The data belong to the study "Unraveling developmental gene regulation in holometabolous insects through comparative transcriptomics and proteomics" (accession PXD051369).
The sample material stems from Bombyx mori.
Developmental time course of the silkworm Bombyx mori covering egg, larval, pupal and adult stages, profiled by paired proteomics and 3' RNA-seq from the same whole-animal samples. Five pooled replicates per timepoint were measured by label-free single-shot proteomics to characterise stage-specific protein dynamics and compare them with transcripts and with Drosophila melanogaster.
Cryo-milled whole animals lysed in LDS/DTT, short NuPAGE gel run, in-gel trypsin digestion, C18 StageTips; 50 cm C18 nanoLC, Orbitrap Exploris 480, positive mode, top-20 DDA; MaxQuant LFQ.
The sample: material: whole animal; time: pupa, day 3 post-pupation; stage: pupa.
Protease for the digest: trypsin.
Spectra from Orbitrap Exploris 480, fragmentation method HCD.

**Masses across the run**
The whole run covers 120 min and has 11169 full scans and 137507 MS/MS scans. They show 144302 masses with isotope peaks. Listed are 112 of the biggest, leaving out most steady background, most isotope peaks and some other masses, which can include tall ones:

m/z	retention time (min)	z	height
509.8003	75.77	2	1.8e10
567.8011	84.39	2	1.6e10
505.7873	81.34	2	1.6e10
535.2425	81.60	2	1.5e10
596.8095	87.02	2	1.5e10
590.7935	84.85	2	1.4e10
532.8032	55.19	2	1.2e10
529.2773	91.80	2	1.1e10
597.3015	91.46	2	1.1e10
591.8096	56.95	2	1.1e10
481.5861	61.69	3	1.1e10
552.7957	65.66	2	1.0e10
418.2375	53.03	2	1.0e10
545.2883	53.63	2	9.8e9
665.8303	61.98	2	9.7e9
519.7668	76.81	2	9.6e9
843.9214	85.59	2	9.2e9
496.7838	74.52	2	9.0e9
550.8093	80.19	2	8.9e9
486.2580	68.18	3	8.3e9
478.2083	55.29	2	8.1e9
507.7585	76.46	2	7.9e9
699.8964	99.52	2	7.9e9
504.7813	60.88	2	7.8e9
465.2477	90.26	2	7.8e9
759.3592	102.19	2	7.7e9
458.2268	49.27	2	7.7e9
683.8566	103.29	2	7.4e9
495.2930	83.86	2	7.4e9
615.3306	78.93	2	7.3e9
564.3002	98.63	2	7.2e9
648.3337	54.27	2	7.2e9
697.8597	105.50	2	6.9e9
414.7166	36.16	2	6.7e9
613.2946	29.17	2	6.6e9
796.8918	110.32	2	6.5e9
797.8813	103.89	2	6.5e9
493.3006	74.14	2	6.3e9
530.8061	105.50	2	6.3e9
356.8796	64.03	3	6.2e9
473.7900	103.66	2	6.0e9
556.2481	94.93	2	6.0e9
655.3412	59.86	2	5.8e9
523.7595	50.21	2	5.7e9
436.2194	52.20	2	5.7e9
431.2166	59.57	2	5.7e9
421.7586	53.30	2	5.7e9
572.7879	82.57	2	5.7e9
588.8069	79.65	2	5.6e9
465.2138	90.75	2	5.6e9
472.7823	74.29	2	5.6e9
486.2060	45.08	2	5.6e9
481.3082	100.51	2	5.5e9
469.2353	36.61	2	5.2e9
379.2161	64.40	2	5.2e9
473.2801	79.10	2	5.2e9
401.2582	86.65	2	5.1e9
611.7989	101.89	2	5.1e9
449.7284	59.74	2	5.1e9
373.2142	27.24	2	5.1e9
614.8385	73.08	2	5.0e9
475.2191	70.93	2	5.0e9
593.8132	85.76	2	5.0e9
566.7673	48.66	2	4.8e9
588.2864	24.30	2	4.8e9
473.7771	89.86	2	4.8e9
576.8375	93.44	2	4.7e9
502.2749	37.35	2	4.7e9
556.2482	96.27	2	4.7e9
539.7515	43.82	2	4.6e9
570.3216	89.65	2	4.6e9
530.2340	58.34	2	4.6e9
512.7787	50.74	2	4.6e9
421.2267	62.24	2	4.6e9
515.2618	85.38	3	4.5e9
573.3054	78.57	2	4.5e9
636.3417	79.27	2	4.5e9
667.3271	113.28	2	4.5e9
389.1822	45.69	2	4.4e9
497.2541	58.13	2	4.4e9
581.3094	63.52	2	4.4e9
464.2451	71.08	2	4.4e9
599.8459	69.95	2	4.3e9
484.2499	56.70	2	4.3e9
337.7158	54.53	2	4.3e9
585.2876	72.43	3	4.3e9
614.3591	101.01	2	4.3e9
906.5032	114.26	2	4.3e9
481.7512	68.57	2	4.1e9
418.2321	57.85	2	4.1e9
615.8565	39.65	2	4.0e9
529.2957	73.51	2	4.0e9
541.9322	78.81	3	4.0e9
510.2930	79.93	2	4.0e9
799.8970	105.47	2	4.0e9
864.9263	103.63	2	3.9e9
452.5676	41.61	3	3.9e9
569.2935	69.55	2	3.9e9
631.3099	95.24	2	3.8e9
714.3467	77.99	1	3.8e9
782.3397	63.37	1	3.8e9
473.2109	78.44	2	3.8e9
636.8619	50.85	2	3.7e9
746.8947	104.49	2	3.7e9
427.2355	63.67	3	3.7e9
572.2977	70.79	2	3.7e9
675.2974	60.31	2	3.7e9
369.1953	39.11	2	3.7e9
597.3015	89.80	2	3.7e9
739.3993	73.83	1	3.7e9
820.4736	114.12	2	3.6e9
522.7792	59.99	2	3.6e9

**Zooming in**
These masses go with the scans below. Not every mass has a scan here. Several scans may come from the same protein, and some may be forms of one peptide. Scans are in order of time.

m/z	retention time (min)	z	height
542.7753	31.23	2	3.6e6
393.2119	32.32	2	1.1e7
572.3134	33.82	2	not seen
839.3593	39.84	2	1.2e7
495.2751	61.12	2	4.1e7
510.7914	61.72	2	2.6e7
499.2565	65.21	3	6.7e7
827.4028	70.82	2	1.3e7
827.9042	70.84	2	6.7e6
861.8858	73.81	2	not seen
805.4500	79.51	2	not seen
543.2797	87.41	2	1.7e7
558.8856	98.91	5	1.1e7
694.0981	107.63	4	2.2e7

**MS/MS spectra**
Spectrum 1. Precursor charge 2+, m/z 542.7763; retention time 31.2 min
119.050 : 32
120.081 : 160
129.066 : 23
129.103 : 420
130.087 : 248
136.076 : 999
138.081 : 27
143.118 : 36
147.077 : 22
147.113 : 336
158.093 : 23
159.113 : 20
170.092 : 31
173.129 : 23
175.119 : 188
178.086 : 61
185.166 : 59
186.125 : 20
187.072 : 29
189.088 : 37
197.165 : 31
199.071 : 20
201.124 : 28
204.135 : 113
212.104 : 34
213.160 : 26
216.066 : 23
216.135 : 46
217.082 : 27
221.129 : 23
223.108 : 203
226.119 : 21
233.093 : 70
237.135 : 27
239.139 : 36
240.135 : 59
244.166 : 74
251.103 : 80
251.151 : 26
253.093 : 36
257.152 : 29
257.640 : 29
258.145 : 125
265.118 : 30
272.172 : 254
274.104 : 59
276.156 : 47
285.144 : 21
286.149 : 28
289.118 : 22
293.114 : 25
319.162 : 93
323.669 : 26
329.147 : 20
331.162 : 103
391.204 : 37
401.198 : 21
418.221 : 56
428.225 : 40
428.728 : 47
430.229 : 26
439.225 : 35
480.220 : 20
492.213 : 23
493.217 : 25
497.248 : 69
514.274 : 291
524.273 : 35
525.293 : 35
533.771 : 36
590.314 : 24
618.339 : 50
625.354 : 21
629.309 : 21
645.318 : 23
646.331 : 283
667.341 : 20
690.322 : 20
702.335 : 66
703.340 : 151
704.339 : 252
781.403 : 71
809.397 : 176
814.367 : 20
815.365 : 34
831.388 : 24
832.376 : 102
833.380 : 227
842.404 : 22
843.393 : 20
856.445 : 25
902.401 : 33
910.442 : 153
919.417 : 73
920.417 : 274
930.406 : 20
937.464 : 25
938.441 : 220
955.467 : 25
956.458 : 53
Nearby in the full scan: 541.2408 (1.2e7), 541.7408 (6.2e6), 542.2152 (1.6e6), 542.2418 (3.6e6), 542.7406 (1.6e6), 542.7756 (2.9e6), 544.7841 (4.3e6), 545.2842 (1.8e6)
Sequences that fit:
1. FNRVEYEK 75%
2. something else 25%
Source protein: Chitin-binding type-2 domain-containing protein (A0A8R2QW70), if the peptide is right
Explained peaks: F immonium (120.08), y1-H2O (129.10), y1-NH3 (130.09), Y immonium (136.08), y1 (147.11), y2-H2O (258.15), y2 (276.16), b5 2+ (323.67), b3-NH3 (401.20), b3 (418.22), y3 (439.23), parent-H2O 2+ (533.77), a5 (618.34), b5-NH3 (629.31), b5 (646.33), a6 (781.40), b6 (809.40), a7 (910.44), b7 (938.44)

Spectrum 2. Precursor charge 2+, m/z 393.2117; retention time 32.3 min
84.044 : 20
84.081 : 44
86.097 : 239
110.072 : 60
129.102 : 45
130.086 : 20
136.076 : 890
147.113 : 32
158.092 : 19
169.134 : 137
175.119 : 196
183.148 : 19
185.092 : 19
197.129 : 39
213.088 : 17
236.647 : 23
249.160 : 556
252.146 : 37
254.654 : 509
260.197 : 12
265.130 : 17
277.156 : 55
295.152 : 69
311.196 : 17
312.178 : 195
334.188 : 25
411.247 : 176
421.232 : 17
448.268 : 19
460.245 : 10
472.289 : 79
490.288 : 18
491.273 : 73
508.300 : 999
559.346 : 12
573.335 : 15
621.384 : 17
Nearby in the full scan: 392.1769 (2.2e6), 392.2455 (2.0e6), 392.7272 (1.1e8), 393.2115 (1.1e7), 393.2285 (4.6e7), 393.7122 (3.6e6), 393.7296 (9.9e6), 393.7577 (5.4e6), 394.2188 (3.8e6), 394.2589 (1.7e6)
Sequences that fit:
1. DPTPISR 85%
2. something else 15%
Source protein: Chitin-binding type-2 domain-containing protein (A0A8R2QW70)
Explained peaks: L/I immonium (86.10), y1-NH3 (158.09), y1 (175.12), a2 (185.09), b2 (213.09), y4 2+ (236.65), y4 (472.29), y5 (573.34)

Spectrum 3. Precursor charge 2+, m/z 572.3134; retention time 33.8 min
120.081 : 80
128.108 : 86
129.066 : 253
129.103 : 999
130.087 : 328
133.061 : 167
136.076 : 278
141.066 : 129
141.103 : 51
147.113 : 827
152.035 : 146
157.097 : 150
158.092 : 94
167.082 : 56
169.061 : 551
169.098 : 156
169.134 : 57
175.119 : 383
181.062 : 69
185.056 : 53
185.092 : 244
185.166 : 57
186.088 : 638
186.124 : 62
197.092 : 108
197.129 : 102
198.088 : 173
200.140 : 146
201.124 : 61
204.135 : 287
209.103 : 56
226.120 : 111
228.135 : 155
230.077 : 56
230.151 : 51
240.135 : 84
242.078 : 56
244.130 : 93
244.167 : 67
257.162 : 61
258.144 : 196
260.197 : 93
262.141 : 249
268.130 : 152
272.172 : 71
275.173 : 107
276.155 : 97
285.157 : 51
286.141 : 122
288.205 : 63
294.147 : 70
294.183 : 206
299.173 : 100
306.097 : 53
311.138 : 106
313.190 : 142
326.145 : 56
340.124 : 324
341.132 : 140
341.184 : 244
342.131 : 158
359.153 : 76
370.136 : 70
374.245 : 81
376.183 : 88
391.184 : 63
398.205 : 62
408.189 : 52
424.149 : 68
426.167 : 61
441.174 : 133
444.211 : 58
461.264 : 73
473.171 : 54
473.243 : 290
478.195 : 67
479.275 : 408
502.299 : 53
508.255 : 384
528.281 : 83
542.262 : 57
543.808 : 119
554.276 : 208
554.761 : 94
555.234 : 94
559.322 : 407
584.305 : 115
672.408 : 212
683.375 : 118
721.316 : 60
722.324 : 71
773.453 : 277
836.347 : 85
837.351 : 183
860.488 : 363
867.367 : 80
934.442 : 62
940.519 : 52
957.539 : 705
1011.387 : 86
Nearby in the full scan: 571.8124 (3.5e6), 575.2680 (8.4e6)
Sequences that fit:
1. GQPSTIGQVQK picked at isotope +1 99%
Source protein: Chitin-binding type-2 domain-containing protein (A0A8R2QW70)
Explained peaks: y1-H2O (129.10), y1-NH3 (130.09), y1 (147.11), a2 (158.09), b2-NH3 (169.06), b2 (186.09), y2-H2O (257.16), y2-NH3 (258.14), int(PST-H2O) (268.13), y2 (275.17), int(GQV) (285.16), int(PST) (286.14), int(IGQ) (299.17), y3 (374.25), y9 2+ (479.28), y4 (502.30), y5 (559.32), b6 (584.31), y6 (672.41), y7 (773.45), y8 (860.49), y9-NH3 (940.52), y9 (957.54)

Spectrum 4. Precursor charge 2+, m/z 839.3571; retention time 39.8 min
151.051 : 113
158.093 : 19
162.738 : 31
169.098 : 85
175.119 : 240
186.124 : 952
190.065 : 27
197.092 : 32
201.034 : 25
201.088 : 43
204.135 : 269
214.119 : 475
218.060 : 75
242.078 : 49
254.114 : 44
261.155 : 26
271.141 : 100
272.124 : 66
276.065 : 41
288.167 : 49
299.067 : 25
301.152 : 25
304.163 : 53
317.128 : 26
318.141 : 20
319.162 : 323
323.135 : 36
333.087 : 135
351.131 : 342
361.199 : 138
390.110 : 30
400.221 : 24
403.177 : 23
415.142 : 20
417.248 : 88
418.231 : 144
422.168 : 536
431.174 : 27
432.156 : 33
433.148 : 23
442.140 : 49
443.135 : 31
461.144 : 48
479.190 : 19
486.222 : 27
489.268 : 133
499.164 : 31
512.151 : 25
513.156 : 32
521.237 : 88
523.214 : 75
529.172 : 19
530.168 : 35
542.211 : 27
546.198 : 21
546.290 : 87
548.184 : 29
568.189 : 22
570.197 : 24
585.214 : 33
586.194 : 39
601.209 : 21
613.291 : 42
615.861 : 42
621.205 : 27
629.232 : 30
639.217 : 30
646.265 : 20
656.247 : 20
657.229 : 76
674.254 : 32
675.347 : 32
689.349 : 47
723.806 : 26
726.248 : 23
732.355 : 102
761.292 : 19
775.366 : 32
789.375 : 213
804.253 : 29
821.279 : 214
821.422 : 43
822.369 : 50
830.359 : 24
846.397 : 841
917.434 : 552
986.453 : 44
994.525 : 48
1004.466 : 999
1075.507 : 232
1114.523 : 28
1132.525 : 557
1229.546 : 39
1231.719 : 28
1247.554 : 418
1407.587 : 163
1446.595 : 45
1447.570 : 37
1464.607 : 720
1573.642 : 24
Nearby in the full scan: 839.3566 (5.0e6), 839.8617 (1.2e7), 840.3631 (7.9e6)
Sequences that fit:
1. NVGC(+57.02)DGASAGGGEELER 90%
Source protein: Chitin-binding type-2 domain-containing protein (A0A8R2QW70)
Explained peaks: y1-NH3 (158.09), y1 (175.12), a2 (186.12), int(GC(+57.02)-CO) (190.07), b2-NH3 (197.09), b2 (214.12), int(GC(+57.02)) (218.06), b3-NH3 (254.11), b3 (271.14), int(C(+57.02)D) (276.07), y2 (304.16), int(VGC(+57.02)) (317.13), int(GC(+57.02)D) (333.09), int(GC(+57.02)DG) (390.11), y3-NH3 (400.22), a4 (403.18), y3 (417.25), b4 (431.17), int(VGC(+57.02)D) (432.16), b5-NH3 (529.17), b5 (546.20), y4 (546.29), b6-H2O (585.21), b6-NH3 (586.19), a7 (646.27), b7-H2O (656.25), b7-NH3 (657.23), b7 (674.25), y15-H2O 2+ (723.81), y6 (732.36), b8 (761.29), y7 (789.38), parent-H2O 2+ (830.36), y8 (846.40), y9 (917.43), y10-H2O (986.45), y10 (1004.47), y11 (1075.51), y12-H2O (1114.52), y12 (1132.53), y13-H2O (1229.55), y13 (1247.55), y14 (1407.59), y15-H2O (1446.60), y15-NH3 (1447.57), y15 (1464.61)

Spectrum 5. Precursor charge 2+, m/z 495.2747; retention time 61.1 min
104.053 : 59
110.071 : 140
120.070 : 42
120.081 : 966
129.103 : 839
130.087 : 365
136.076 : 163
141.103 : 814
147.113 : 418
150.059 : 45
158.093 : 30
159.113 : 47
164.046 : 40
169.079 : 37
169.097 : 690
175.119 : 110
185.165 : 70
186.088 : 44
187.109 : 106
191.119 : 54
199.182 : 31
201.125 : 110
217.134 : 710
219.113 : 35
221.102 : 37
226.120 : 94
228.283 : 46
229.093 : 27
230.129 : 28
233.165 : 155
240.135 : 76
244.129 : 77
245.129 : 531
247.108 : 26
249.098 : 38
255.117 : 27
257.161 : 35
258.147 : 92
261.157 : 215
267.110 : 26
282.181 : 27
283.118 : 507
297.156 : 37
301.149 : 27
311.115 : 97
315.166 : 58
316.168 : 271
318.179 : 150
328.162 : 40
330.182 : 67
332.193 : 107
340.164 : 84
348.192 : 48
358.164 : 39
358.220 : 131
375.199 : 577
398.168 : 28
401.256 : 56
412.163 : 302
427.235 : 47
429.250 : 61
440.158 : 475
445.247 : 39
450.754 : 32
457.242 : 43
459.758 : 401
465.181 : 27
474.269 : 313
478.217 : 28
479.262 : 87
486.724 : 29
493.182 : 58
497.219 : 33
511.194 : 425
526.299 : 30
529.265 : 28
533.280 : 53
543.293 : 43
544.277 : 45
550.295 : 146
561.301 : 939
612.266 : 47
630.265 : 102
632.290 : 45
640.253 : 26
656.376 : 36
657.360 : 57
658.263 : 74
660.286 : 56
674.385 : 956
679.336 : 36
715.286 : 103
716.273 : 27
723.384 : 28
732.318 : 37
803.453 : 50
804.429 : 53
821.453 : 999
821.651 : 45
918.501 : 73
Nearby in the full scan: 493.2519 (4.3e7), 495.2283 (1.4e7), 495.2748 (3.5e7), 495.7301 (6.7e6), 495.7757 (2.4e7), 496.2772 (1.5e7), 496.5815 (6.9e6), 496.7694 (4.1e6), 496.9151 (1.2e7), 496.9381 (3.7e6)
Sequences that fit:
1. APFLSVGGNK 99%
Source protein: Chitin-binding type-2 domain-containing protein (A0A8R2QW70)
Explained peaks: F immonium (120.08), y1-H2O (129.10), y1-NH3 (130.09), a2 (141.10), y1 (147.11), int(SV-CO) (159.11), b2 (169.10), int(SV) (187.11), int(LS) (201.13), int(PF-CO) (217.13), int(GGN) (229.09), y2-NH3 (244.13), int(PF) (245.13), y2 (261.16), y3-NH3 (301.15), b3 (316.17), y3 (318.18), int(VGGN) (328.16), int(FLS-H2O) (330.18), int(FLS) (348.19), y4 (375.20), a4 (401.26), b4 (429.25), int(PFLS) (445.25), y9-H2O 2+ (450.75), y5-NH3 (457.24), y9 2+ (459.76), y5 (474.27), y6-H2O (543.29), y6-NH3 (544.28), y6 (561.30), y7-H2O (656.38), y7-NH3 (657.36), y7 (674.39), y8-NH3 (804.43), y8 (821.45), y9 (918.50)

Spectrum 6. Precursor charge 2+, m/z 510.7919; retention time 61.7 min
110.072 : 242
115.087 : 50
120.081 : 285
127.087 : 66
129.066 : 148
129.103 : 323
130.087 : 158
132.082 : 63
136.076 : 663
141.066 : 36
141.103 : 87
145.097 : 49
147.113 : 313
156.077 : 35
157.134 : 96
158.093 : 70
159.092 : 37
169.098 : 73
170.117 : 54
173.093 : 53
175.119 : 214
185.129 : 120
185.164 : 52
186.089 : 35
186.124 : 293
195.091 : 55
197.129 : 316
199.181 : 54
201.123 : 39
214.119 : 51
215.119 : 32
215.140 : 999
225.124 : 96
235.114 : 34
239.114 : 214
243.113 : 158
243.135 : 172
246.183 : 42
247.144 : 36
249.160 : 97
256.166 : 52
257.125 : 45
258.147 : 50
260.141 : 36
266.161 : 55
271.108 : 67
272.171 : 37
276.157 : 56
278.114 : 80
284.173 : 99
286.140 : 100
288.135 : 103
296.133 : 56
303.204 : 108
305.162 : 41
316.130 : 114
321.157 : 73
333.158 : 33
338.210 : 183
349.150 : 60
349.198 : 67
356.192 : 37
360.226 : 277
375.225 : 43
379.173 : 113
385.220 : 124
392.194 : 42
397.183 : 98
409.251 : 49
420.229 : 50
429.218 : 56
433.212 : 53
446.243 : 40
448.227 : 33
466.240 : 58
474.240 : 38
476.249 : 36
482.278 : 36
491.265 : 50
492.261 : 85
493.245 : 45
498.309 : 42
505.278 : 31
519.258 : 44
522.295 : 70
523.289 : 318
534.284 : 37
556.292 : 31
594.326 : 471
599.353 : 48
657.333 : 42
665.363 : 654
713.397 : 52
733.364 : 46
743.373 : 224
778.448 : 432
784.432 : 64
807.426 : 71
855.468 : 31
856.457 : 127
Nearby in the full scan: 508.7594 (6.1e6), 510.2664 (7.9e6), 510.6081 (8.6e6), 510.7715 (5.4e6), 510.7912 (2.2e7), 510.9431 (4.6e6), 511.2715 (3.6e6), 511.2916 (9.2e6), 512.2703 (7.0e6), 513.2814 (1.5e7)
Sequences that fit:
1. EILAAYGGVK 99%
Source protein: Chitin-binding type-2 domain-containing protein (A0A8R2QW70)
Explained peaks: y1-H2O (129.10), y1-NH3 (130.09), Y immonium (136.08), y1 (147.11), int(LA-CO) (157.13), int(LA) (185.13), int(GGV) (214.12), a2 (215.14), b2-H2O (225.12), b2 (243.14), y2 (246.18), int(LAA) (256.17), int(YGG) (278.11), y3 (303.20), b3-H2O (338.21), int(AYGG) (349.15), y4 (360.23), y5 (523.29), y6 (594.33), y7 (665.36), y8 (778.45), b9-H2O (856.46)

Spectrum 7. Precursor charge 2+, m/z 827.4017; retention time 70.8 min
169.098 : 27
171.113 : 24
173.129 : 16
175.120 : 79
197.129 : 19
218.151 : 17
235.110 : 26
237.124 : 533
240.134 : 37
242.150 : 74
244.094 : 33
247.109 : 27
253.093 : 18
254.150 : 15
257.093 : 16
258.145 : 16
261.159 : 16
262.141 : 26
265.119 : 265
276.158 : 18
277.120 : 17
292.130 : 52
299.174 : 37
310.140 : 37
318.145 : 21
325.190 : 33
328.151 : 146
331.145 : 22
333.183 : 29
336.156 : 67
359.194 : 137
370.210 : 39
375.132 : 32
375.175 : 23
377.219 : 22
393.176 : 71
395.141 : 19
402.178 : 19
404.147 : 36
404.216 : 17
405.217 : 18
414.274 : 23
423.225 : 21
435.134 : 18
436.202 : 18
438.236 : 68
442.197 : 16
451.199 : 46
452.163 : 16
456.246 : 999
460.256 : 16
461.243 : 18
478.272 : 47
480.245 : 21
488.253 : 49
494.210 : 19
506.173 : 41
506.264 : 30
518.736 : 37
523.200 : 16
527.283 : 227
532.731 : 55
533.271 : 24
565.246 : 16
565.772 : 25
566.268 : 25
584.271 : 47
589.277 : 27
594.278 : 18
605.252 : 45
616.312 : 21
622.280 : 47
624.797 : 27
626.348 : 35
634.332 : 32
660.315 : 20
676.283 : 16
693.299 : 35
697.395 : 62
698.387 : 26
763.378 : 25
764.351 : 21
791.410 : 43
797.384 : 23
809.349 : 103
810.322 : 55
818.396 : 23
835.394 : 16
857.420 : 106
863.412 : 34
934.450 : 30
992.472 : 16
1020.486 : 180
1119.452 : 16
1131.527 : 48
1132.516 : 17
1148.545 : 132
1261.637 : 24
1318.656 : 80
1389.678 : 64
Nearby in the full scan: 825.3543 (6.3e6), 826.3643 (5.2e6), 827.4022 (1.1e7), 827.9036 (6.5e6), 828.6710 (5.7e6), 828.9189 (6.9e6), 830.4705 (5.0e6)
Sequences that fit:
1. TYAGLQYC(+57.02)AVAPPDK 99%
Source protein: Copper transport protein (692872, A0A8R2QXJ6)
Explained peaks: int(AP) (169.10), int(GL) (171.11), int(YA) (235.11), a2 (237.12), int(LQ) (242.15), b2-H2O (247.11), y2 (262.14), b2 (265.12), int(QY) (292.13), int(GLQ) (299.17), int(PPD) (310.14), b3-H2O (318.15), int(C(+57.02)AV) (331.15), b3 (336.16), y3 (359.19), int(AGLQ) (370.21), b4 (393.18), int(YC(+57.02)A) (395.14), int(LQY) (405.22), y4-H2O (438.24), int(QYC(+57.02)) (452.16), y4 (456.25), b5-H2O (488.25), int(YC(+57.02)AV) (494.21), b5 (506.26), int(QYC(+57.02)A) (523.20), y5 (527.28), int(LQYC(+57.02)) (565.25), y10-H2O 2+ (565.77), y10-NH3 2+ (566.27), b6-H2O (616.31), y6 (626.35), b6 (634.33), y7 (697.40), b7 (797.38), parent-H2O 2+ (818.40), y8 (857.42), y9 (1020.49), y10-NH3 (1131.53), y10 (1148.55), y11 (1261.64), y12 (1318.66), y13 (1389.68)

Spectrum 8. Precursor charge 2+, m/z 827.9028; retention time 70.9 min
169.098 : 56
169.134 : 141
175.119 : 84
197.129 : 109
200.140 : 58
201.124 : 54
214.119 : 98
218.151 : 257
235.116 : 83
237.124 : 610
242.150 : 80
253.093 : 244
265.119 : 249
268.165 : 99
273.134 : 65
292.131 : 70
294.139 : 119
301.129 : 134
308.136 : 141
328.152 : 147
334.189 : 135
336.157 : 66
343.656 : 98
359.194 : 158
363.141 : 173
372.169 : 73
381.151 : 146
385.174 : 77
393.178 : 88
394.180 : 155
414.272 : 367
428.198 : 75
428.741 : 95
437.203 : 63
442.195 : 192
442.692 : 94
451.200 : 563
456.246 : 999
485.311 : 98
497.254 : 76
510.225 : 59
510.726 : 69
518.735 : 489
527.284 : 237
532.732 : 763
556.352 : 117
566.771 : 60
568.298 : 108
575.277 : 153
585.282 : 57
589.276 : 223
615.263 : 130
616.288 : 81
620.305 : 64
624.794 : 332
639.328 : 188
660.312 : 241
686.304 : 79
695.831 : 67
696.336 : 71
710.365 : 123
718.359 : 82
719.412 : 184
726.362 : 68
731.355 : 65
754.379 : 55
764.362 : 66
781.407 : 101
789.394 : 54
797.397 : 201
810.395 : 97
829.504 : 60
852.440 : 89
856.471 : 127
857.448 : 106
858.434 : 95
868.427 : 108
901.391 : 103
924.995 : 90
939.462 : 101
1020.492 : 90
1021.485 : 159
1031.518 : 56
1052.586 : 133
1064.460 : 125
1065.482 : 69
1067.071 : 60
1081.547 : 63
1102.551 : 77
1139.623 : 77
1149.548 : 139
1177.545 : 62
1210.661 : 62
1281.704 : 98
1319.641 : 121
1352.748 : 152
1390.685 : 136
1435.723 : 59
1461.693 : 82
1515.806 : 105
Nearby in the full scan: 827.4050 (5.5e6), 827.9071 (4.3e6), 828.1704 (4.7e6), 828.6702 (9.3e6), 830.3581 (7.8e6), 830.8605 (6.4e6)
Compared with scan 7, this peptide measures about 1.00 Da heavier. Shared peaks include that scan's b2, b3, b4, y3, y4, y5 and y9. Shifted by that mass: that scan's y12 to 1319.64, y13 to 1390.69.
Sequences that fit:
1. TYAGLQ(+0.98)YC(+57.02)AVAPPDK 75%
2. TYAGLQYC(+57.02)AVAPPDK picked at isotope +1 15%
Source protein: Copper transport protein (692872, A0A8R2QXJ6)
Explained peaks under the best match: a2 (237.12), int(AGL) (242.15), b2 (265.12), int(VAP) (268.17), int(YAG) (292.13), b3 (336.16), y3 (359.19), b4 (393.18), y4 (456.25), y5 (527.28), y10 2+ (575.28), y12 2+ (660.31), y13 2+ (695.83), y13 2+ M+1 (696.34), y9 (1020.49), y12 (1319.64), y13 (1390.69)

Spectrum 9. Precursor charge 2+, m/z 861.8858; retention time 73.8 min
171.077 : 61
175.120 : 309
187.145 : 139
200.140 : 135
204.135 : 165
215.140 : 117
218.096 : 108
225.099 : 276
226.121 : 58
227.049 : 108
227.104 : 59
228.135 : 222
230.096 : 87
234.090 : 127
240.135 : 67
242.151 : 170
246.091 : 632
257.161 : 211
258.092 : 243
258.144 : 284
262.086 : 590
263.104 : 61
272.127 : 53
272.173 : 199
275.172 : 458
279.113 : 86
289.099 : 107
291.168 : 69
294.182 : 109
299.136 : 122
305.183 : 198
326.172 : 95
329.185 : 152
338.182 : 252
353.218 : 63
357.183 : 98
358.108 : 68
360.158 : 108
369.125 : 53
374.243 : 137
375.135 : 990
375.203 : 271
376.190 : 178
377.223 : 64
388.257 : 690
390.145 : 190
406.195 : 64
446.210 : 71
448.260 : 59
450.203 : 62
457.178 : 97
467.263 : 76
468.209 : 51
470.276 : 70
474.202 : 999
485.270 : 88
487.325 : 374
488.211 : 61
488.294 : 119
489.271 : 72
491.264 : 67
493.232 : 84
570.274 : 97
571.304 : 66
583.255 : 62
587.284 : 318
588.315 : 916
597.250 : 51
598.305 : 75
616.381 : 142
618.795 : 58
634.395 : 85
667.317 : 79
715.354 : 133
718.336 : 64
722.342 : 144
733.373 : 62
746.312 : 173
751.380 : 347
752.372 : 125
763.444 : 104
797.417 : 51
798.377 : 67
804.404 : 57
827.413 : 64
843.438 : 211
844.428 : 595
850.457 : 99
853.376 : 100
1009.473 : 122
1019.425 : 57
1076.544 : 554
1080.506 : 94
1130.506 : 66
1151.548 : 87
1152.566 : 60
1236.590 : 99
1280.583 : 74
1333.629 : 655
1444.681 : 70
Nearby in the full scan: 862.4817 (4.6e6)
Sequences that fit:
1. TC(+57.02)QPC(+57.02)PEVYPWTGK 99%
Source protein: Chitin-binding type-2 domain-containing protein (A0A8R2QW70)
Explained peaks: y2 (204.14), a2 (234.09), b2 (262.09), y3 (305.18), int(PEV) (326.17), b3 (390.15), y4 (491.26), int(PC(+57.02)PEV) (583.26), y5 (588.32), y10 2+ (618.80), y11 2+ (667.32), y12-H2O 2+ (722.34), y6-H2O (733.37), y6 (751.38), parent-NH3 2+ (853.38), y9 (1076.54), y11 (1333.63)

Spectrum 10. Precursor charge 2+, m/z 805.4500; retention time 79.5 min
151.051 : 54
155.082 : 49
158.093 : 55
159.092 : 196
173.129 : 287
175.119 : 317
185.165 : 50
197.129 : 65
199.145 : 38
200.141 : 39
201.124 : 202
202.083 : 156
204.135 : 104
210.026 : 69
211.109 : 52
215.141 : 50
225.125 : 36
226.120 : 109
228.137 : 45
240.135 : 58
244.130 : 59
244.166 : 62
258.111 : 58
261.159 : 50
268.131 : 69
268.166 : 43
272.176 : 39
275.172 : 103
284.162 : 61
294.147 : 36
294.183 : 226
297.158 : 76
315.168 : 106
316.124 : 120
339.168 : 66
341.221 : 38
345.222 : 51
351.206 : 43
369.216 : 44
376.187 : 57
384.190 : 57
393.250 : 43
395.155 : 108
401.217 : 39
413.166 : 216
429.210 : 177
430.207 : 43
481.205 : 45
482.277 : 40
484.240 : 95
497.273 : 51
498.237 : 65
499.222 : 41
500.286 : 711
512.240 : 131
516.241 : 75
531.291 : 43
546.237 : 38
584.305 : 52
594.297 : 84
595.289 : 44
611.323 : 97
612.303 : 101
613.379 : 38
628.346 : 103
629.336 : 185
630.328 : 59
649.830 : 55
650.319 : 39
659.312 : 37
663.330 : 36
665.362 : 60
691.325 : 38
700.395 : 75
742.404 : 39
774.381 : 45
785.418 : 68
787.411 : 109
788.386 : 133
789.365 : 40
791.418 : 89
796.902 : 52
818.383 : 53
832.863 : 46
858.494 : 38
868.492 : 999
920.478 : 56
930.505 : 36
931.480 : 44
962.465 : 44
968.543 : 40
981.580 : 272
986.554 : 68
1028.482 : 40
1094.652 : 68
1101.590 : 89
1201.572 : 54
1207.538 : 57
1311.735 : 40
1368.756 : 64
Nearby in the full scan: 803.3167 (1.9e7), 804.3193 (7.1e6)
Sequences that fit:
1. TVNSNIIPASLPQAGK 99%
Source protein: Chitin-binding type-2 domain-containing protein (A0A8R2QW70)
Explained peaks: a2 (173.13), int(NI-CO) (200.14), b2 (201.12), int(NS) (202.08), y2 (204.14), int(PQ) (226.12), int(NI) (228.14), y3 (275.17), b3-H2O (297.16), b3 (315.17), int(NSN) (316.12), int(NII) (341.22), int(IPAS) (369.22), b4-H2O (384.19), int(NSNI) (429.21), y10-H2O 2+ (482.28), b5-H2O (498.24), b5-NH3 (499.22), y5 (500.29), b5 (516.24), b6-H2O (611.32), b6-NH3 (612.30), y6 (613.38), b6 (629.34), y7 (700.40), b7 (742.40), y9 (868.49), y10 (981.58), y11 (1094.65)

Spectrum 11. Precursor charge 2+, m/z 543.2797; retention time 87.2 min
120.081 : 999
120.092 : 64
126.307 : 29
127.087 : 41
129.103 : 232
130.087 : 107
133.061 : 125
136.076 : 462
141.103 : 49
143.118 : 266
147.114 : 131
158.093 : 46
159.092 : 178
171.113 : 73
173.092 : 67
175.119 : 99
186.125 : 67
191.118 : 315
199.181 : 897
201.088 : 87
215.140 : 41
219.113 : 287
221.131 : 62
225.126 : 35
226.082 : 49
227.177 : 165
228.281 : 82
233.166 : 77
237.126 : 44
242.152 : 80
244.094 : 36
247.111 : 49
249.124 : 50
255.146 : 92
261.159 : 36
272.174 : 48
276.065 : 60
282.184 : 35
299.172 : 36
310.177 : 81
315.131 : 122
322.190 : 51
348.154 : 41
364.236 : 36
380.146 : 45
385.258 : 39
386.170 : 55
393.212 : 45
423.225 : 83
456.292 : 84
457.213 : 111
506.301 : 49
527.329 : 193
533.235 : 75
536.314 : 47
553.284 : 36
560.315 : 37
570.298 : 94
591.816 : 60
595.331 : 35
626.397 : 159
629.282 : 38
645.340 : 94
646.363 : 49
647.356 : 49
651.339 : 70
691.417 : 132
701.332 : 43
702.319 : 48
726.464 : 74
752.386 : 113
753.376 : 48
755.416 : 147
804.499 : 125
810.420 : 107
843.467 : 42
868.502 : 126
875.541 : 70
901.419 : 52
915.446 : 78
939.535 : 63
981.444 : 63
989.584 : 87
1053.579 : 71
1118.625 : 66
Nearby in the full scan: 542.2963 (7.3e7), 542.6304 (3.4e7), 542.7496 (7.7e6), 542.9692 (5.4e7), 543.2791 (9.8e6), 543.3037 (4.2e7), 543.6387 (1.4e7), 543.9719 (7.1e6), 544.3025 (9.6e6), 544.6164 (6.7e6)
Sequences that fit:
1. GLYTDLFEK 99%
Source protein: Chitin-binding type-2 domain-containing protein (A0A8R2QW70)
Explained peaks: F immonium (120.08), y1-H2O (129.10), y1-NH3 (130.09), Y immonium (136.08), a2 (143.12), y1 (147.11), b2 (171.11), int(YTD) (380.15), y3 (423.23), y4 (536.31), y5 (651.34), y6 (752.39), y7 (915.45)
Likely co-fragmented peptide: IQEEEAAQVVAALPR (3+), giving y1 (175.12), b2 (242.15), y2 (272.17), y3 (385.26), y4 (456.29), y5 (527.33), y6 (626.40), b5 (629.28)

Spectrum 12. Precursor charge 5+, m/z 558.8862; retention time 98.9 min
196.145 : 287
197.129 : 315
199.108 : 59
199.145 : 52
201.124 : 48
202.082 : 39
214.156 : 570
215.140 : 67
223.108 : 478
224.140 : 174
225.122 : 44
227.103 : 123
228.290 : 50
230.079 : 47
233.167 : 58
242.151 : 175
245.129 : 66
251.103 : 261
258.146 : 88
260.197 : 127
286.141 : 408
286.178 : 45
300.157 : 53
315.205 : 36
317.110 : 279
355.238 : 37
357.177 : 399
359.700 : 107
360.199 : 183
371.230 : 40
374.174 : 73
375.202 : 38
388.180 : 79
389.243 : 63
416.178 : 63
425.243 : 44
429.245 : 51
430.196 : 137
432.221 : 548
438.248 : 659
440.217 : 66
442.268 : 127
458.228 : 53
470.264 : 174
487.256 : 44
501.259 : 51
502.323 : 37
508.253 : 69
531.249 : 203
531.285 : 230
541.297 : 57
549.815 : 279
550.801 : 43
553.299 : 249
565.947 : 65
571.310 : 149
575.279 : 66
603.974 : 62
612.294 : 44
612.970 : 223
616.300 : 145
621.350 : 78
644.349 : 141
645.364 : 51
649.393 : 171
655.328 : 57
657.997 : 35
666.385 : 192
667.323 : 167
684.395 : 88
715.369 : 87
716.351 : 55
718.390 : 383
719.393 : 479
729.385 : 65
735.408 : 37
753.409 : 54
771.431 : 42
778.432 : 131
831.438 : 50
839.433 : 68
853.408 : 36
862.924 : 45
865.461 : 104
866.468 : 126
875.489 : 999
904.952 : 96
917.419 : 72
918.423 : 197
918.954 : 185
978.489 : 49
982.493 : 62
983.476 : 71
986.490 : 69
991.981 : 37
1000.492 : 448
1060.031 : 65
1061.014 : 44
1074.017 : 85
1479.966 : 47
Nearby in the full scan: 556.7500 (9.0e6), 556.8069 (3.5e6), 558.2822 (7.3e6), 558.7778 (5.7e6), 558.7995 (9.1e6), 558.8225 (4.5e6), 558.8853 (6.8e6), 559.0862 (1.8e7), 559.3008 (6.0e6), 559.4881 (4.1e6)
Sequences that fit:
1. C(+57.02)ARPPSPSFHADRPFLYFLVGAER 90%
Source protein: Serpin domain-containing protein (692573, A0A8R2C708)
Explained peaks: y3 (375.20), b3 (388.18), y4 (432.22), y5 (531.29), b15 3+ (575.28), b16 3+ (612.97), b17 3+ (667.32), b18 3+ (716.35), b8 (853.41), b16 2+ (918.95), b17-NH3 2+ (991.98), b17 2+ (1000.49), b18 2+ (1074.02)
Likely co-fragmented peptide: QLPEFLELK (2+), giving b2 (242.15), y2 (260.20), y3 (389.24), y4 (502.32), y5 (649.39), y7 (875.49)

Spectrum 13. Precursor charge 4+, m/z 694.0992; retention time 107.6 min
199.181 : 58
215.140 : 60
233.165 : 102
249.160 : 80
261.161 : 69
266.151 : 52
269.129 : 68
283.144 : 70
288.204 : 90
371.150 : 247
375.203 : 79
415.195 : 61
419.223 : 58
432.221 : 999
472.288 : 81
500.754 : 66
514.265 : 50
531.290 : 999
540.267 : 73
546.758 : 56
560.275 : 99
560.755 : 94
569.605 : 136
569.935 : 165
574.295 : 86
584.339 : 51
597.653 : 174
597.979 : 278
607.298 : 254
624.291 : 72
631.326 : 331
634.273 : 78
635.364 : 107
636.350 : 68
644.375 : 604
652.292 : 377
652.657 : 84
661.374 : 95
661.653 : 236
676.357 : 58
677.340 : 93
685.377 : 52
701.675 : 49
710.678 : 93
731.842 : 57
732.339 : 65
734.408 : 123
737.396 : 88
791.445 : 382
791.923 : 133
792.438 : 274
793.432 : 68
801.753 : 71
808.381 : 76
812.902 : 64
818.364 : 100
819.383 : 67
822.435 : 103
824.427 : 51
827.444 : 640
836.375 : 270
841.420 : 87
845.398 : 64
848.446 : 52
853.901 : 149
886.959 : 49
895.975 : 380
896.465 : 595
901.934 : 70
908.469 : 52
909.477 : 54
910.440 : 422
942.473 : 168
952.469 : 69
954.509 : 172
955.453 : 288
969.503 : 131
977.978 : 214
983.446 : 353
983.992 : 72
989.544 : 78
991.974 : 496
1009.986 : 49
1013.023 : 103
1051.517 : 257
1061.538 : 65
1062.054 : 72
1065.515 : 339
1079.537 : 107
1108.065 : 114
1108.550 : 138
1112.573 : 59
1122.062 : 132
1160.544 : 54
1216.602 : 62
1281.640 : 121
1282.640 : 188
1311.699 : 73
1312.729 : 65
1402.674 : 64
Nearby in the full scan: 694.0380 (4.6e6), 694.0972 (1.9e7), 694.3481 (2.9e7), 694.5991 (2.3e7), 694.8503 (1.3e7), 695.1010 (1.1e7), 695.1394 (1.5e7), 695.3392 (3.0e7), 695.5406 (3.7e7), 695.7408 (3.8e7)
Compared with scan 12, this peptide measures about 17.03 Da lighter. Shared peaks include scan 12's y3, y4 and y5. Shifted by that mass, divided by the ion's charge: scan 12's b3 to 371.15, b8 to 836.38, b15 3+ to 569.61, b16 2+ to 910.44, b16 3+ to 607.30.
Sequences that fit:
1. C(+39.99)ARPPSPSFHADRPFLYFLVGAER 70%
2. something else 30%
Source protein: Serpin domain-containing protein (692573, A0A8R2C708), if the peptide is right
Explained peaks: int(FL-CO) (233.17), int(FL) (261.16), y5 2+ (266.15), b3 (371.15), y3 (375.20), y4-NH3 (415.20), y4 (432.22), y5-NH3 (514.27), y5 (531.29), b10 2+ (560.76), b15 3+ (569.61), b15 3+ M+1 (569.94), y15 3+ (597.65), b16 3+ (607.30), a6 (624.29), b6-H2O (634.27), y6 (644.38), b6 (652.29), b17 3+ (661.65), b18 3+ (710.68), b13 2+ (731.84), b13 2+ M+1 (732.34), y12 2+ (734.41), y7 (791.45), y13 2+ (791.92), y21 3+ (801.75), a8 (808.38), b8-H2O (818.36), y14 2+ (827.44), b8 (836.38), b15-NH3 2+ (845.40), b15 2+ (853.90), y15-H2O 2+ (886.96), y15 2+ (895.98), b16-NH3 2+ (901.93), b16 2+ (910.44), y8 (954.51), a9 (955.45), y16 2+ (969.50), b9 (983.45), b17 2+ (991.97), y17 2+ (1013.02), y18 2+ (1061.54), b18 2+ (1065.52), b19 2+ (1122.06), y11 (1311.70)

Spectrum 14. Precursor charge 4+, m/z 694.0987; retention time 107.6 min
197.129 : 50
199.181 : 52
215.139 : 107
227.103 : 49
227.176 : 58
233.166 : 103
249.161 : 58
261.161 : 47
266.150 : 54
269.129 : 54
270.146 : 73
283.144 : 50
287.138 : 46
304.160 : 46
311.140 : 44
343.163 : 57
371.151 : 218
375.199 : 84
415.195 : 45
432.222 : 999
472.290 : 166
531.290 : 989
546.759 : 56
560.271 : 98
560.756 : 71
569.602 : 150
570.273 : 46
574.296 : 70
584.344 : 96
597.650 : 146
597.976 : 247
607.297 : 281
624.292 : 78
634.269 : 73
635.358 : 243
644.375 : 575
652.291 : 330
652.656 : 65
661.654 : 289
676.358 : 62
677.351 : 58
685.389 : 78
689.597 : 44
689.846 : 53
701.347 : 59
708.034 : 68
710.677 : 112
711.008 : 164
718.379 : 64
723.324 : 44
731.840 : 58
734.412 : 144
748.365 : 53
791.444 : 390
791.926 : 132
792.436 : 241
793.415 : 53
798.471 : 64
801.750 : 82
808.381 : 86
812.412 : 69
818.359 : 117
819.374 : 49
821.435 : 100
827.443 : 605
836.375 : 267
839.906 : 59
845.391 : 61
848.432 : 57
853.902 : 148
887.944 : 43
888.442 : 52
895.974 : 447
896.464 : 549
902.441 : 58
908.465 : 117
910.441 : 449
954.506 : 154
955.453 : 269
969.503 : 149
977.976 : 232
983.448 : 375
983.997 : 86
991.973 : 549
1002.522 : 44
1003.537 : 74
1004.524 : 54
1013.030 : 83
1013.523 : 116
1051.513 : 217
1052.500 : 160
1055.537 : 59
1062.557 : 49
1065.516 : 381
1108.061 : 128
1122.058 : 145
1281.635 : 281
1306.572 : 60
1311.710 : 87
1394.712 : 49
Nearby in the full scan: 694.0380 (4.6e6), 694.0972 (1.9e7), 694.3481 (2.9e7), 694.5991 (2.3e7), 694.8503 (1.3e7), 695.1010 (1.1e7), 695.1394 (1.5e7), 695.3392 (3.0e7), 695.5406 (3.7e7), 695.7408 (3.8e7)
Compared with scan 12, the neutral mass is about 17.03 Da lighter. Recurring here: scan 12's y3, y4 and y5. Moved by the same mass, divided by the ion's charge: scan 12's b3 to 371.15, b8 to 836.38, b15 3+ to 569.60, b16 2+ to 910.44, b16 3+ to 607.30.
Sequences that fit:
1. C(+39.99)ARPPSPSFHADRPFLYFLVGAER 70%
2. something else 30%
Source protein: Serpin domain-containing protein (692573, A0A8R2C708), if the peptide is right
Explained peaks: int(FL-CO) (233.17), int(FL) (261.16), y5 2+ (266.15), int(YF-CO) (283.14), y2-NH3 (287.14), y2 (304.16), int(YF) (311.14), b3 (371.15), y3 (375.20), y4-NH3 (415.20), y4 (432.22), y5 (531.29), b10 2+ (560.76), b15 3+ (569.60), y15 3+ (597.65), b16 3+ (607.30), a6 (624.29), y6 (644.38), b6 (652.29), b17 3+ (661.65), parent-H2O 4+ (689.60), parent-NH3 4+ (689.85), y18 3+ (708.03), b18 3+ (710.68), b18 3+ M+1 (711.01), b13-NH3 2+ (723.32), b13 2+ (731.84), y12 2+ (734.41), b19 3+ (748.37), y7 (791.44), y13 2+ (791.93), y21 3+ (801.75), a8 (808.38), b8-H2O (818.36), y14 2+ (827.44), b8 (836.38), b15-NH3 2+ (845.39), b15 2+ (853.90), y15 2+ (895.97), b16 2+ (910.44), y8 (954.51), a9 (955.45), y16 2+ (969.50), b9 (983.45), b17 2+ (991.97), y17-NH3 2+ (1004.52), y17 2+ (1013.03), y17 2+ M+1 (1013.52), b18 2+ (1065.52), b19 2+ (1122.06), b12 (1306.57), y11 (1311.71)

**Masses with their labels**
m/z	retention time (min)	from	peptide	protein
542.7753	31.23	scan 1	FNRVEYEK (uncertain)	Chitin-binding type-2 domain-containing protein (A0A8R2QW70), if the peptide is right
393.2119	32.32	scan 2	DPTPISR	Chitin-binding type-2 domain-containing protein (A0A8R2QW70)
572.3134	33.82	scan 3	GQPSTIGQVQK picked at isotope +1	Chitin-binding type-2 domain-containing protein (A0A8R2QW70)
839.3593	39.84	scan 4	NVGC(+57.02)DGASAGGGEELER	Chitin-binding type-2 domain-containing protein (A0A8R2QW70)
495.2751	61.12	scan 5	APFLSVGGNK	Chitin-binding type-2 domain-containing protein (A0A8R2QW70)
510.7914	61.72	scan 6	EILAAYGGVK	Chitin-binding type-2 domain-containing protein (A0A8R2QW70)
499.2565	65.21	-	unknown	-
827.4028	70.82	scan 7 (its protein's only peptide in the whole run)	TYAGLQYC(+57.02)AVAPPDK	Copper transport protein (A0A8R2QXJ6) (rests on one peptide)
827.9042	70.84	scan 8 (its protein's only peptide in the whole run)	TYAGLQ(+0.98)YC(+57.02)AVAPPDK (uncertain)	Copper transport protein (A0A8R2QXJ6) (rests on one peptide)
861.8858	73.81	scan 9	TC(+57.02)QPC(+57.02)PEVYPWTGK	Chitin-binding type-2 domain-containing protein (A0A8R2QW70)
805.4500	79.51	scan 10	TVNSNIIPASLPQAGK	Chitin-binding type-2 domain-containing protein (A0A8R2QW70)
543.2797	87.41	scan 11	GLYTDLFEK	Chitin-binding type-2 domain-containing protein (A0A8R2QW70)
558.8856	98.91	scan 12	C(+57.02)ARPPSPSFHADRPFLYFLVGAER	Serpin domain-containing protein (A0A8R2C708)
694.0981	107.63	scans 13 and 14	C(+39.99)ARPPSPSFHADRPFLYFLVGAER (uncertain)	Serpin domain-containing protein (A0A8R2C708), if the peptide is right

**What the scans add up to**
- Scans 2, 3, 4, 5, 6, 9, 10 and 11: 8 peptides of Chitin-binding type-2 domain-containing protein (A0A8R2QW70). These scans cover residues 96-112, 184-194, 209-224, 1204-1212, 1275-1284, 1293-1302, 1448-1454 and 1491-1504 of its 1518 residues. Scan 1 may belong here too.